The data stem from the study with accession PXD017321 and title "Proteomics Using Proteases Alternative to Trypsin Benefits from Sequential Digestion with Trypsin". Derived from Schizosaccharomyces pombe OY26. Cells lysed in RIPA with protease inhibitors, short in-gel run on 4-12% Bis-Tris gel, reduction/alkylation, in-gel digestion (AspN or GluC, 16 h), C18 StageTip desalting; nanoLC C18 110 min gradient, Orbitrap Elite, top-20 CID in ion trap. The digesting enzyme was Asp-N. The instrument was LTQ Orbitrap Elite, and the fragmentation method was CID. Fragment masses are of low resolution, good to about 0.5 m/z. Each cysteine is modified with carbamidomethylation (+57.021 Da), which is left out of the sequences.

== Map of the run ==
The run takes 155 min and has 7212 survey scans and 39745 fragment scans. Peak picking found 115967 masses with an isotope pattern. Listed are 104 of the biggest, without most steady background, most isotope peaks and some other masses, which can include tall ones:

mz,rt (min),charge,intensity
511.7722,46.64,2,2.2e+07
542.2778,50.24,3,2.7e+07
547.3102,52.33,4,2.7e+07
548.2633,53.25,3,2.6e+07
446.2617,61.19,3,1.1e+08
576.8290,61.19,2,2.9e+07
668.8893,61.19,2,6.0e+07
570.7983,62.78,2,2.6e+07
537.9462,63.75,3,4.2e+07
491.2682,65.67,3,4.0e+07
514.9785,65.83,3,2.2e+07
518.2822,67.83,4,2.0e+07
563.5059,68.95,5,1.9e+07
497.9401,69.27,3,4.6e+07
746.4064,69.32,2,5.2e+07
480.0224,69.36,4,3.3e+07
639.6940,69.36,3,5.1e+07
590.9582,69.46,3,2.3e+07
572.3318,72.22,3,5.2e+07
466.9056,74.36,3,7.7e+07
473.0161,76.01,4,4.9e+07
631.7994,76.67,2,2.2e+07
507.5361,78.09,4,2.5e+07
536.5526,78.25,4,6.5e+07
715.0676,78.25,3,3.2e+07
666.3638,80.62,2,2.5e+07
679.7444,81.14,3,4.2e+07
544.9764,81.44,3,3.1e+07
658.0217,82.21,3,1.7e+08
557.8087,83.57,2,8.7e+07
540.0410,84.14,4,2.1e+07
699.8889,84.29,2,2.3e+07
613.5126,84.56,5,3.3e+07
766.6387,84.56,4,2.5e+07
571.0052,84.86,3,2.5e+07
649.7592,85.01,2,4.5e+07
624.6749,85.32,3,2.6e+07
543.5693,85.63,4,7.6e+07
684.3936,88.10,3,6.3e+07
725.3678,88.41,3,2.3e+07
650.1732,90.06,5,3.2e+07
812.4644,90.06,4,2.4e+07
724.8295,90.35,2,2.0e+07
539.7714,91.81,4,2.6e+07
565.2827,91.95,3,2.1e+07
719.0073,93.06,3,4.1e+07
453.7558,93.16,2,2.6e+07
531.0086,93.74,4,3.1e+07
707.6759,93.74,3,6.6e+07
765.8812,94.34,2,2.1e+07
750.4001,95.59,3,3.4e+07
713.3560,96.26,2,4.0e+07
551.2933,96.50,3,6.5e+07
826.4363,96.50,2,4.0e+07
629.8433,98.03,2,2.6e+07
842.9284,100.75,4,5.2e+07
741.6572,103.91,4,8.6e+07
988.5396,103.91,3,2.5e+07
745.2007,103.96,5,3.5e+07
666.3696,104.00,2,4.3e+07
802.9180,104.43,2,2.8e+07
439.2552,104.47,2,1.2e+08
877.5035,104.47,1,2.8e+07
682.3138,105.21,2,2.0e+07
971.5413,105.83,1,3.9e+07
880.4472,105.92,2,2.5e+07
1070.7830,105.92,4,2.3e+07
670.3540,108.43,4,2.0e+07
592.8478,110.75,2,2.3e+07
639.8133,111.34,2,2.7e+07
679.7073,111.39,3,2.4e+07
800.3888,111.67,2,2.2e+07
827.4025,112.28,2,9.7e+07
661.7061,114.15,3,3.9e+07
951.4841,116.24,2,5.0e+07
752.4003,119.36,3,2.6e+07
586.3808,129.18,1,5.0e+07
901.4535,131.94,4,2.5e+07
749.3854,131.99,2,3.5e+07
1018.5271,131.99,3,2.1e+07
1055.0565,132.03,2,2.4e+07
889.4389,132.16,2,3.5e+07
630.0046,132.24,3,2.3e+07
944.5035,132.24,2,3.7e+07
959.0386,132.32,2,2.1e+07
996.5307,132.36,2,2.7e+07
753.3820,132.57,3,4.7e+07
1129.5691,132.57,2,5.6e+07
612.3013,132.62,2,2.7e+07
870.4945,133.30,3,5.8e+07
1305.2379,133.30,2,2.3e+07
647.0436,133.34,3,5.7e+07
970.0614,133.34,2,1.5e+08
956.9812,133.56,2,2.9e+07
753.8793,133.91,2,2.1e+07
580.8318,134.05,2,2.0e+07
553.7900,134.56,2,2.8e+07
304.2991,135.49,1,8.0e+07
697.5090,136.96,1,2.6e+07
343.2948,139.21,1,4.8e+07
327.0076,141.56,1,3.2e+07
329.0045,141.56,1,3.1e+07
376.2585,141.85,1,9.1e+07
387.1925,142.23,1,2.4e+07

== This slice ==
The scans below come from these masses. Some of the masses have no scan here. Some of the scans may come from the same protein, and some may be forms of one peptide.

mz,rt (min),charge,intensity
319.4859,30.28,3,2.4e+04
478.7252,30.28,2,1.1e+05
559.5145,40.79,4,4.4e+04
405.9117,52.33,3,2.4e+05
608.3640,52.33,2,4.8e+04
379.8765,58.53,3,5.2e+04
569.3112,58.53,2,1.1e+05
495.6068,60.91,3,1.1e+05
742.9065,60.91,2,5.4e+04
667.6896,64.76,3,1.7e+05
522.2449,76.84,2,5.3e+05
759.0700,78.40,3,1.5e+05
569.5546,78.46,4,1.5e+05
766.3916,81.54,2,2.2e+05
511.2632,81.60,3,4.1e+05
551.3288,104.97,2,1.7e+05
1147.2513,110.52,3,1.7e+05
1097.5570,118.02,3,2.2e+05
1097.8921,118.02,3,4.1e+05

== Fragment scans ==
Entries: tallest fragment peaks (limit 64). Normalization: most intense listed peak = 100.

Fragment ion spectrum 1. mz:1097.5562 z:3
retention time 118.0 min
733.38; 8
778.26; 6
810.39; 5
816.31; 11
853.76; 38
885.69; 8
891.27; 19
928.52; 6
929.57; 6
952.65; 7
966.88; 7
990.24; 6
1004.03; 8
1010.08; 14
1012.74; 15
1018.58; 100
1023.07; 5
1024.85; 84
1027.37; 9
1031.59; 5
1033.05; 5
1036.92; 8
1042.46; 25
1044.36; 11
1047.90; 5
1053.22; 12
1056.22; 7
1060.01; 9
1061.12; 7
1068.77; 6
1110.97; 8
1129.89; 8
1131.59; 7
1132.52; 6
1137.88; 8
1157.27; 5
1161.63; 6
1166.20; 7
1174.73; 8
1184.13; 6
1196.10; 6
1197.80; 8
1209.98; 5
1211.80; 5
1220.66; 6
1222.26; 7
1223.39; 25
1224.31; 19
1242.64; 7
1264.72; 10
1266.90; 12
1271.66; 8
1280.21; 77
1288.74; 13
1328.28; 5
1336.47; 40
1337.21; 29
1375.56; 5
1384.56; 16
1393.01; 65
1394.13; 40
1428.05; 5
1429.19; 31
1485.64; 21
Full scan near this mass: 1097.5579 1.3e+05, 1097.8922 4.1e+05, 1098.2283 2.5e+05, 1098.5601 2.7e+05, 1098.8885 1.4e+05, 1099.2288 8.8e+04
Annotated peaks:
| m/z | ion |
|---|---|
| 733.38 | y7 |
| 1031.59 | y10 +ANI |
| 1018.58 | b9 |
| 1131.59 | b10 +I |
| 1166.20 | b21(2+) |
| 1223.39 | b22(2+) +N |
| 853.76 | b23(3+) +I |
| 1336.47 | b24(2+) +L |
| 891.27 | b24(3+) |
| 1393.01 | b25(2+) +I |
| 1485.64 | b27(2+) +AN |
| 1384.56 | b13-NH3 or b25-NH3(2+) |
Possible identities:
  DEGFILNKTIGVNCPKVMENANILIANTAM (0.90)

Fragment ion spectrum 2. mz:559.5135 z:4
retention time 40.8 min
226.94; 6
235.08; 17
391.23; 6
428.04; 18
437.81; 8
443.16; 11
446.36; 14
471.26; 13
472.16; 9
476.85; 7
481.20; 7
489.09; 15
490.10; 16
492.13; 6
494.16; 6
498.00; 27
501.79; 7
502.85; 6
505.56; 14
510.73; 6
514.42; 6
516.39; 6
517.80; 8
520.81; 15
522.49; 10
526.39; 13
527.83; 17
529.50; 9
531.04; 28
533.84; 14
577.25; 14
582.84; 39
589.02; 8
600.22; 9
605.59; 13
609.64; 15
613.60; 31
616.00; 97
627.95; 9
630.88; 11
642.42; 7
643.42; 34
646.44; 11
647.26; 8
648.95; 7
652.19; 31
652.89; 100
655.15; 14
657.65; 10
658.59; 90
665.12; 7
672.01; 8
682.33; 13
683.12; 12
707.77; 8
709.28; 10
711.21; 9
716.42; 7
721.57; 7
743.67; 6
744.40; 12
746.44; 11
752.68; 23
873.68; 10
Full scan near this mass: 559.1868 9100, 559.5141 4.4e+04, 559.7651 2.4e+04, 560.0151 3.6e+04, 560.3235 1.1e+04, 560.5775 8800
Annotated peaks:
| m/z | ion |
|---|---|
| 526.39 | y4 |
| 744.40 | y6 +MS |
| 505.56 | y8(2+) +HQ |
| 652.19 | y10(2+) +RH |
| 716.42 | y11(2+) +E |
| 873.68 | y14(2+) +GEK |
| 582.84 | y14(3+) |
| 616.00 | y15(3+) +V |
| 658.59 | y16(3+) +Q |
| 391.23 | b3 +DFQ |
| 746.44 | b12(2+) |
| 613.60 | y5 or b10(2+) |
Possible identities:
  DFQVGEKERHHQMSSTYR (0.99)

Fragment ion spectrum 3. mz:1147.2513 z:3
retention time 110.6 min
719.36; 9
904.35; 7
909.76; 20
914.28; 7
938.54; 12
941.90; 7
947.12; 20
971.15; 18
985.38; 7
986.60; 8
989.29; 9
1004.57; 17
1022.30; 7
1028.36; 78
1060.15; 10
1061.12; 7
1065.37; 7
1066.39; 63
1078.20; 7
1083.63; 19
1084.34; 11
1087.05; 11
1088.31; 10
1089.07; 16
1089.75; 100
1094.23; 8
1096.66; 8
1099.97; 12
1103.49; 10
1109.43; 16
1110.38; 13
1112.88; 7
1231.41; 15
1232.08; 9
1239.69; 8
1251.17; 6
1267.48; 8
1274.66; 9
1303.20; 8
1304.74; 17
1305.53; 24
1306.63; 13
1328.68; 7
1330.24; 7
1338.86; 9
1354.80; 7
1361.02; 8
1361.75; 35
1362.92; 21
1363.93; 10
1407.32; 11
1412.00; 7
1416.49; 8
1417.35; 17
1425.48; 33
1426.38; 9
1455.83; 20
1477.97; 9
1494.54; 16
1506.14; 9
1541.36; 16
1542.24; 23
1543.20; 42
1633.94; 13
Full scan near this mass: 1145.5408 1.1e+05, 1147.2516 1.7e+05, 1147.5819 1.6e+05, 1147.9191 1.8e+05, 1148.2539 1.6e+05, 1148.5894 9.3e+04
Annotated peaks:
| m/z | ion |
|---|---|
| 1361.75 | y14 |
| 1066.39 | y21(2+) |
| 1231.41 | y24(2+) +NES |
| 1304.74 | y25(2+) +F |
| 1425.48 | y27(2+) +QI |
| 1542.24 | y29(2+) +PH |
| 719.36 | b6 |
| 947.12 | b16(2+) |
| 1267.48 | b22(2+) |
| 985.38 | b26(3+) |
| 1506.14 | b27(2+) +G |
| 1541.36 | b28(2+) +A |
| 1362.92 | y14+i |
Possible identities:
  [Acetyl]-SLNPHQIFNESGIQERGENARLSSFVGAIAVG (0.90)

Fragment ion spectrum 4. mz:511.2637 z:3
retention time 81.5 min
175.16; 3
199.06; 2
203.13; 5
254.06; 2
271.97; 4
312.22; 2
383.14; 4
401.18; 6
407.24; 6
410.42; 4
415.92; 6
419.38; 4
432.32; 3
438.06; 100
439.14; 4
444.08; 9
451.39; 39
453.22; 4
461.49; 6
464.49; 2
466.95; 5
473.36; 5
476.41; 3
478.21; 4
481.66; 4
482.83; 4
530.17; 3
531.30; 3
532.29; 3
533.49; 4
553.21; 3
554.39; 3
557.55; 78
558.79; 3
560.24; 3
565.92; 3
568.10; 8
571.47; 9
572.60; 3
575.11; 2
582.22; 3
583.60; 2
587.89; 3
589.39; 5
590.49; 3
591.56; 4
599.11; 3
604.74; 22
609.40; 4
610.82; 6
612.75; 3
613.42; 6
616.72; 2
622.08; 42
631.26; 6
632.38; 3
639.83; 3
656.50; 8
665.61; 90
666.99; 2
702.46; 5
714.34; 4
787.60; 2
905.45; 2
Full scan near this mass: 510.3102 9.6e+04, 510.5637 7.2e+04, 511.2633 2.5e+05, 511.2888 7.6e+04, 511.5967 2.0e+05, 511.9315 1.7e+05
Annotated peaks:
| m/z | ion |
|---|---|
| 589.39 | y5 |
| 451.39 | y8(2+) +AQL |
| 557.55 | y10(2+) +LV |
| 622.08 | y11(2+) +E |
| 665.61 | y12(2+) +S |
| 444.08 | y12(3+) |
| 203.13 | b2 +DS |
| 532.29 | b5 +SEL |
| 631.26 | b6 +V |
| 401.18 | b4-H2O |
| 175.16 | a2 |
| 571.47 | y5-H2O or b11(2+) |
| 590.49 | y5+i |
| 632.38 | b6+i |
Possible identities:
  DSSELVAQLKAAHY (0.99)

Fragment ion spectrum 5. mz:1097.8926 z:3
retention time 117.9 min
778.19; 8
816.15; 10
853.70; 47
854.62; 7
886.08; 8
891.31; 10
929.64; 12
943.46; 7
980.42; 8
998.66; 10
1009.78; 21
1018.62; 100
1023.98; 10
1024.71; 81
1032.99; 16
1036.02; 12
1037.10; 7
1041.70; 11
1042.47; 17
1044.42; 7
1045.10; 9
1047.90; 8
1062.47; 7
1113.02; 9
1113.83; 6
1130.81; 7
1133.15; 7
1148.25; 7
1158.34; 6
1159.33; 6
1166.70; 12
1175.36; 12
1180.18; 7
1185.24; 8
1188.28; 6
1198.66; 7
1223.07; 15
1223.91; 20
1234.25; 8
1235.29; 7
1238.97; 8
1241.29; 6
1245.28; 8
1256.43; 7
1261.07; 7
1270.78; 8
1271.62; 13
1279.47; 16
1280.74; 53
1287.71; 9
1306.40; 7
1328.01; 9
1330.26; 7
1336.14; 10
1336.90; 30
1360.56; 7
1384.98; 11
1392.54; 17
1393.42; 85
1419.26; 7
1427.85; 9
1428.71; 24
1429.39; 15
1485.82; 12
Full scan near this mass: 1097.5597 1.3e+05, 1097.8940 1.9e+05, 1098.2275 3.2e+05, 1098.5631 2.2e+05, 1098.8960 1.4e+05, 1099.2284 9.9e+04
Annotated peaks:
| m/z | ion |
|---|---|
| 1018.62 | b9 |
| 1287.71 | b12 +IGV |
| 1130.81 | b20(2+) |
| 1223.07 | b22(2+) +AN |
| 853.70 | b23(3+) +I |
| 1336.14 | b24(2+) +L |
| 891.31 | b24(3+) |
| 1428.71 | b26(2+) +IA |
| 1270.78 | b23-H2O(2+) or b12-NH3 |
Possible identities:
  DEGFILNKTIGVNCPKVMENANILIANTAM at M+1 (0.55)

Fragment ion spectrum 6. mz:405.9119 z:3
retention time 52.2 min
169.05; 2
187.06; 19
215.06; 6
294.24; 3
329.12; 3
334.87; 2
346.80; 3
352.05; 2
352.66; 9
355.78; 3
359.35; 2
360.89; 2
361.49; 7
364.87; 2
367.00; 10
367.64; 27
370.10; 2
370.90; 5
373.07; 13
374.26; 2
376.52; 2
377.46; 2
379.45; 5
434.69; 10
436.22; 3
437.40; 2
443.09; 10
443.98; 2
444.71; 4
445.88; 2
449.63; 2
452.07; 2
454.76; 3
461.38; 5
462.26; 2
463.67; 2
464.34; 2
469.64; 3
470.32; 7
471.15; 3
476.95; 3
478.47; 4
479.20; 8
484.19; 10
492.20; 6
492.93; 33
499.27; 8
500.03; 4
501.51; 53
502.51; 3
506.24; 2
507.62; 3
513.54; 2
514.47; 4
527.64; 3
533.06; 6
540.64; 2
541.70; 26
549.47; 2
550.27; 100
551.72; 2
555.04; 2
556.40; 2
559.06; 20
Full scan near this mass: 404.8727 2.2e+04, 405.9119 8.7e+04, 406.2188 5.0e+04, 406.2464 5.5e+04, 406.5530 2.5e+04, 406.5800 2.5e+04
Annotated peaks:
| m/z | ion |
|---|---|
| 501.51 | y8(2+) |
| 484.19 | b4 |
| 492.93 | b8(2+) |
| 550.27 | b9(2+) +N |
| 187.06 | a2 |
| 367.00 | y6(2+) or b9(3+) |
Possible identities:
  DVLRKKFPNV (0.99)

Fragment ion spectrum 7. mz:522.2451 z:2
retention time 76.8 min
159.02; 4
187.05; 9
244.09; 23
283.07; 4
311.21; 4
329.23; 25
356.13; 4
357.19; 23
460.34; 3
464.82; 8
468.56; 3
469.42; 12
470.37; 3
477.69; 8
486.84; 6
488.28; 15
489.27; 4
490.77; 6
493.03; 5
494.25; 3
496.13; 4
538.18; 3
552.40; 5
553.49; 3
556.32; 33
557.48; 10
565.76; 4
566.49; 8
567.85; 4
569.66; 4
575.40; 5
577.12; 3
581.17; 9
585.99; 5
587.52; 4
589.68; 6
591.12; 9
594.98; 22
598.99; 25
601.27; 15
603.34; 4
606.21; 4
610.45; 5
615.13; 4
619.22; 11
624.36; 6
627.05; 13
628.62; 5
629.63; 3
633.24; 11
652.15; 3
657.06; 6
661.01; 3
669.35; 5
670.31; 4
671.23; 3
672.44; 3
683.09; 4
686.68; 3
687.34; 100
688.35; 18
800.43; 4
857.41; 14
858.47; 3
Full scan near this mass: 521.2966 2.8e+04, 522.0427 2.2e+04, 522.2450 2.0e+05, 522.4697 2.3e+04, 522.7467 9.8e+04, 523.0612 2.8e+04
Annotated peaks:
| m/z | ion |
|---|---|
| 356.13 | y3 +EHA |
| 556.32 | y5 +SI |
| 687.34 | y6 +M |
| 800.43 | y7 +I |
| 857.41 | y8 +G |
| 187.05 | b2 +DA |
| 244.09 | b3 +G |
| 357.19 | b4 +I |
| 488.28 | b5 +M |
| 575.40 | b6 +S |
| 688.35 | b7 +I |
| 669.35 | y6-H2O |
| 159.02 | a2 |
| 329.23 | a4 |
| 489.27 | b5+i |
| 557.48 | y5+i |
| 858.47 | y8+i |
Possible identities:
  DAGIMSIEHA (0.99)

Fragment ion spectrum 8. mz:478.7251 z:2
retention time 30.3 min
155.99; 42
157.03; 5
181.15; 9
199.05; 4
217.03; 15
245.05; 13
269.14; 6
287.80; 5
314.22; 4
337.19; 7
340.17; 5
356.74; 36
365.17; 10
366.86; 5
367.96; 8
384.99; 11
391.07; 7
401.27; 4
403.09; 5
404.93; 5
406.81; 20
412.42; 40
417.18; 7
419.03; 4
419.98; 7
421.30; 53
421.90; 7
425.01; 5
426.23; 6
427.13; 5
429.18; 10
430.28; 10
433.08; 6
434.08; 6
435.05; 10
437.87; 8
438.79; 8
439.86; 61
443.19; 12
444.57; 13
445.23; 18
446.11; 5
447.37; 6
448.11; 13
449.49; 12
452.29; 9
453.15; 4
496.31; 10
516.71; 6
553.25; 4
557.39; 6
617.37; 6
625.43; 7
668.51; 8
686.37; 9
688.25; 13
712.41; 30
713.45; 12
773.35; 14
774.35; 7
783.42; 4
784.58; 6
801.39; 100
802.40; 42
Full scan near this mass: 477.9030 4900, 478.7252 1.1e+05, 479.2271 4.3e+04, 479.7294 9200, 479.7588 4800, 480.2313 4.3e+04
Annotated peaks:
| m/z | ion |
|---|---|
| 155.99 | y1 +H |
| 269.14 | y2 +I |
| 340.17 | y3 +A |
| 496.31 | y4 +R |
| 625.43 | y5 +E |
| 712.41 | y6 +S |
| 356.74 | y6(2+) |
| 421.30 | y7(2+) +E |
| 245.05 | b2 +DE |
| 617.37 | b5 +SER |
| 688.25 | b6 +A |
| 801.39 | b7 +I |
| 314.22 | b3-H2O |
| 443.19 | b4-H2O |
| 783.42 | b7-H2O |
| 217.03 | a2 |
| 773.35 | a7 |
| 713.45 | y6+i |
| 802.40 | b7+i |
Possible identities:
  DESERAIH (0.99)

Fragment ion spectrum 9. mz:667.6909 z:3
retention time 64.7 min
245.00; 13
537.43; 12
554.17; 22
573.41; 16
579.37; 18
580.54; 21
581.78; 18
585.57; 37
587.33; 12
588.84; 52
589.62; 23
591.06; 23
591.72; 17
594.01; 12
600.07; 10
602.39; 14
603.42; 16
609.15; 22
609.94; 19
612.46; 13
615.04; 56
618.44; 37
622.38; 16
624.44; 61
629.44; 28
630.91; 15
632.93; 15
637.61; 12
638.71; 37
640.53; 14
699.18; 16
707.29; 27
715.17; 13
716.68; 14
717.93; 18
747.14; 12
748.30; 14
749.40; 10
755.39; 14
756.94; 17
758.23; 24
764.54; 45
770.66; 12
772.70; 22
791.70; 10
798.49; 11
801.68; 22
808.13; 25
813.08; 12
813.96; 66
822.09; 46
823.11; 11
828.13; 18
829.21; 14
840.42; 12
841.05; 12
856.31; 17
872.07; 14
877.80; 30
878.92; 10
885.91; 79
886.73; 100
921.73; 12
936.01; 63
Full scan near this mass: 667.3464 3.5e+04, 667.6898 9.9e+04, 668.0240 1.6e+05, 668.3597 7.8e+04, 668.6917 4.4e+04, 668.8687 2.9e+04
Annotated peaks:
| m/z | ion |
|---|---|
| 573.41 | y10(2+) |
| 245.00 | b2 +DE |
| 856.31 | b7 |
| 822.09 | b14(2+) |
| 885.91 | b15(2+) +Q |
| 624.44 | b16(3+) +V |
| 772.70 | b13(2+) or y13(2+) |
Possible identities:
  DELVRNETKNRGMVQVL (0.99)

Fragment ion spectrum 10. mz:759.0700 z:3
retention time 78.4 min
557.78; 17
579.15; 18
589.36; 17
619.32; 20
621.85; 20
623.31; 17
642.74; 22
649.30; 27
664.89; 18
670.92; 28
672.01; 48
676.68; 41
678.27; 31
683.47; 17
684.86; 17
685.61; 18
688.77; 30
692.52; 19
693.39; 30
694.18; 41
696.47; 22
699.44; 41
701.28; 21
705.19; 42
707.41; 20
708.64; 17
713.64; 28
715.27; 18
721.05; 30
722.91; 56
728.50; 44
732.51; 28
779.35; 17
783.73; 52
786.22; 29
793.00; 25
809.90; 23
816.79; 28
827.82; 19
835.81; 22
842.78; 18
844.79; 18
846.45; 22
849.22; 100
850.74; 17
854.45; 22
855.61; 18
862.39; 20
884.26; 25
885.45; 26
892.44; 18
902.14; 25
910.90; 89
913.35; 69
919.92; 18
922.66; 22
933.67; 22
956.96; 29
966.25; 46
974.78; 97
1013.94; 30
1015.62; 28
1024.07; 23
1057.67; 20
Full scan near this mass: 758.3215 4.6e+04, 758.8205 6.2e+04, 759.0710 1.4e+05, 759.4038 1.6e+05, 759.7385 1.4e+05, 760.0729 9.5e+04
Annotated peaks:
| m/z | ion |
|---|---|
| 579.15 | y6 |
| 692.52 | y7 +L |
| 933.67 | y9 +KI |
| 910.90 | y18(2+) |
| 974.78 | y19(2+) +K |
| 1024.07 | y20(2+) +V |
| 721.05 | y21(3+) +L |
| 672.01 | b13(2+) |
| 849.22 | b16(2+) +KIL |
| 913.35 | b17(2+) +Q |
| 1013.94 | b19(2+) +SN |
| 705.19 | b20(3+) +S |
Possible identities:
  DLVKSTLGPKGMDKILQSNSSG (0.90)

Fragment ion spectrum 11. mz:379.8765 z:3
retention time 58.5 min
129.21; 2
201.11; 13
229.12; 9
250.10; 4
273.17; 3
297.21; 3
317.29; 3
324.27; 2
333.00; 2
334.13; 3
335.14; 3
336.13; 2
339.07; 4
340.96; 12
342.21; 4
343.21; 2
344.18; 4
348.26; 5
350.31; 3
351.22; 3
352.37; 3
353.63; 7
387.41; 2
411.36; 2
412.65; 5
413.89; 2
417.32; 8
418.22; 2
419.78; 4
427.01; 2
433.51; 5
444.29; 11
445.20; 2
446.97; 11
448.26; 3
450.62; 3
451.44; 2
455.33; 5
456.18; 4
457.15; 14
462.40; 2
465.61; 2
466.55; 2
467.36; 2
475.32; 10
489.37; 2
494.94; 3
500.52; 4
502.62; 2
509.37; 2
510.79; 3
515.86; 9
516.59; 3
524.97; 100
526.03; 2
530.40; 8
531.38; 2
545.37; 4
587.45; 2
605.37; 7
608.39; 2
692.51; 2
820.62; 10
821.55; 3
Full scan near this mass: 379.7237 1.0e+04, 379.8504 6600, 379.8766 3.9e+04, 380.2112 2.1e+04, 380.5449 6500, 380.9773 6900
Annotated peaks:
| m/z | ion |
|---|---|
| 340.96 | y6(2+) |
| 455.33 | y8(2+) +KT |
| 229.12 | b2 +DL |
| 605.37 | b5 +KTF |
| 475.32 | b8(2+) +KTD |
| 524.97 | b9(2+) +V |
| 515.86 | b9-H2O(2+) |
| 201.11 | a2 |
Possible identities:
  DLKTFKTDVA (0.95)

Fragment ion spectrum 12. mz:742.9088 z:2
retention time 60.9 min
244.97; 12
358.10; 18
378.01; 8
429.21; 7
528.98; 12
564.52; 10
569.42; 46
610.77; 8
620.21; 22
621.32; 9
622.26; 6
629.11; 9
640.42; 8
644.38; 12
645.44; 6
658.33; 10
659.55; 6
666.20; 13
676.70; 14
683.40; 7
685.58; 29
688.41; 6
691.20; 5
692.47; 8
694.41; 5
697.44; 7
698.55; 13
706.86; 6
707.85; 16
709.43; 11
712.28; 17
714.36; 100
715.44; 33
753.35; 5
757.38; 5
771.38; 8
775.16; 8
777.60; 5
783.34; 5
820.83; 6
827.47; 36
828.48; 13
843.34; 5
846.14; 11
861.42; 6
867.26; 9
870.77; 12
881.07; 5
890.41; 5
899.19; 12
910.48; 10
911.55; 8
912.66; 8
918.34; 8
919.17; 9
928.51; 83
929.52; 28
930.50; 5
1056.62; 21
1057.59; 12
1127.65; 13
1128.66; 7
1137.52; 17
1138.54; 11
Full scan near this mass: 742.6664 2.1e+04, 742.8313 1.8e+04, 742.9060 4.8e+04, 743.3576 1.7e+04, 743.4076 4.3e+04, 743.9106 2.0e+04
Annotated peaks:
| m/z | ion |
|---|---|
| 714.36 | y6 |
| 827.47 | y7 +I |
| 928.51 | y8 +T |
| 1056.62 | y9 +K |
| 528.98 | y9(2+) |
| 1127.65 | y10 +A |
| 564.52 | y10(2+) |
| 685.58 | y12(2+) +EI |
| 244.97 | b2 +DE |
| 358.10 | b3 +I |
| 429.21 | b4 +A |
| 658.33 | b6 +KT |
| 771.38 | b7 +I |
| 683.40 | b12(2+) |
| 697.44 | y6-NH3 |
| 910.48 | y8-H2O |
| 753.35 | b7-H2O |
| 715.44 | y6+i |
| 828.48 | y7+i |
| 929.52 | y8+i |
| 1057.59 | y9+i |
| 1128.66 | y10+i |
Possible identities:
  DEIAKTIPRVQNT (0.99)

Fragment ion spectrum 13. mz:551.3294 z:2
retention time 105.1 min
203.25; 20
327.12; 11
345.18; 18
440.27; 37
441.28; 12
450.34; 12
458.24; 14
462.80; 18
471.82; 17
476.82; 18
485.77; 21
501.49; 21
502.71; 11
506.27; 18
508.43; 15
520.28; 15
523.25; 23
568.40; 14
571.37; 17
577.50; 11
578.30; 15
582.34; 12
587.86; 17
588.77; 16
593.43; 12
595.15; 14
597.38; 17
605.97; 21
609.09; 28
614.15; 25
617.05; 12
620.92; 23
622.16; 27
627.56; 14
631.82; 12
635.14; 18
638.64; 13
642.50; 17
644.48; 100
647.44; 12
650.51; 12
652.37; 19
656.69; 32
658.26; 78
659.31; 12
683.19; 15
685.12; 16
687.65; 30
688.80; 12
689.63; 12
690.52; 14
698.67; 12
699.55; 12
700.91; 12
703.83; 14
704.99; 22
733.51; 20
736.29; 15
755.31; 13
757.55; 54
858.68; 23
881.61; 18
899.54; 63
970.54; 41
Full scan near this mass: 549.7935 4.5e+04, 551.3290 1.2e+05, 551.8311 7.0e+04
Annotated peaks:
| m/z | ion |
|---|---|
| 203.25 | y2 +AL |
| 644.48 | y6 |
| 757.55 | y7 +I |
| 858.68 | y8 +T |
| 345.18 | b4 |
| 458.24 | b5 +I |
| 571.37 | b6 +L |
| 899.54 | b9 +KSI |
| 970.54 | b10 +A |
| 327.12 | b4-H2O |
| 440.27 | b5-H2O |
| 881.61 | b9-H2O |
| 441.28 | b5-H2O+i |
Possible identities:
  DGATILKSIAL (0.99)

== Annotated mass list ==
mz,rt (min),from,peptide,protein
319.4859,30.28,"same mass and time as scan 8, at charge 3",DESERAIH,cct2
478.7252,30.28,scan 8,DESERAIH,cct2
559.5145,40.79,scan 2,DFQVGEKERHHQMSSTYR,sdo1
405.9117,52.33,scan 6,DVLRKKFPNV,SPAC25B8.10
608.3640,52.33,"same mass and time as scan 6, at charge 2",DVLRKKFPNV,SPAC25B8.10
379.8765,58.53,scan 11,DLKTFKTDVA,SPAC25B8.10
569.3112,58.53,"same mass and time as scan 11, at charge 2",DLKTFKTDVA,SPAC25B8.10
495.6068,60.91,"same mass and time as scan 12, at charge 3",DEIAKTIPRVQNT,SPAC25B8.10
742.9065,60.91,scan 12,DEIAKTIPRVQNT,SPAC25B8.10
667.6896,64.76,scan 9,DELVRNETKNRGMVQVL,sdo1
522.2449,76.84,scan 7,DAGIMSIEHA,cct2
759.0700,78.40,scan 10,DLVKSTLGPKGMDKILQSNSSG,cct2
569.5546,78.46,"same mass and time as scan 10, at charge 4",DLVKSTLGPKGMDKILQSNSSG,cct2
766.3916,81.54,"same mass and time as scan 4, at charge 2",DSSELVAQLKAAHY,cct2
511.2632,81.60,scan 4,DSSELVAQLKAAHY,cct2
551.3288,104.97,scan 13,DGATILKSIAL,cct2
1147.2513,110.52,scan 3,[Acetyl]-SLNPHQIFNESGIQERGENARLSSFVGAIAVG,cct2
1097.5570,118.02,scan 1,DEGFILNKTIGVNCPKVMENANILIANTAM,cct2
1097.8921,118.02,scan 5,DEGFILNKTIGVNCPKVMENANILIANTAM at M+1 (uncertain),"cct2, if the peptide is right"

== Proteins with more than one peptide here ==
- Scans 1, 3, 4, 7, 8, 10 and 13: 7 peptides of Probable T-complex protein 1 subunit beta (cct2, Q10147). These scans cover residues 2-55, 62-72, 211-240, 302-311, 380-387 and 453-466 of its 527 residues. Scan 5 may belong here too.
- Scans 2 and 9: 2 peptides of Ribosome maturation protein sdo1 (sdo1, O14179). These scans cover residues 92-109 and 223-239 of its 246 residues.
- Scans 6, 11 and 12: 3 peptides of Uncharacterized methyltransferase-like C25B8.10 (SPAC25B8.10, Q9UTA8). These scans cover residues 6-15, 77-86 and 224-236 of its 256 residues.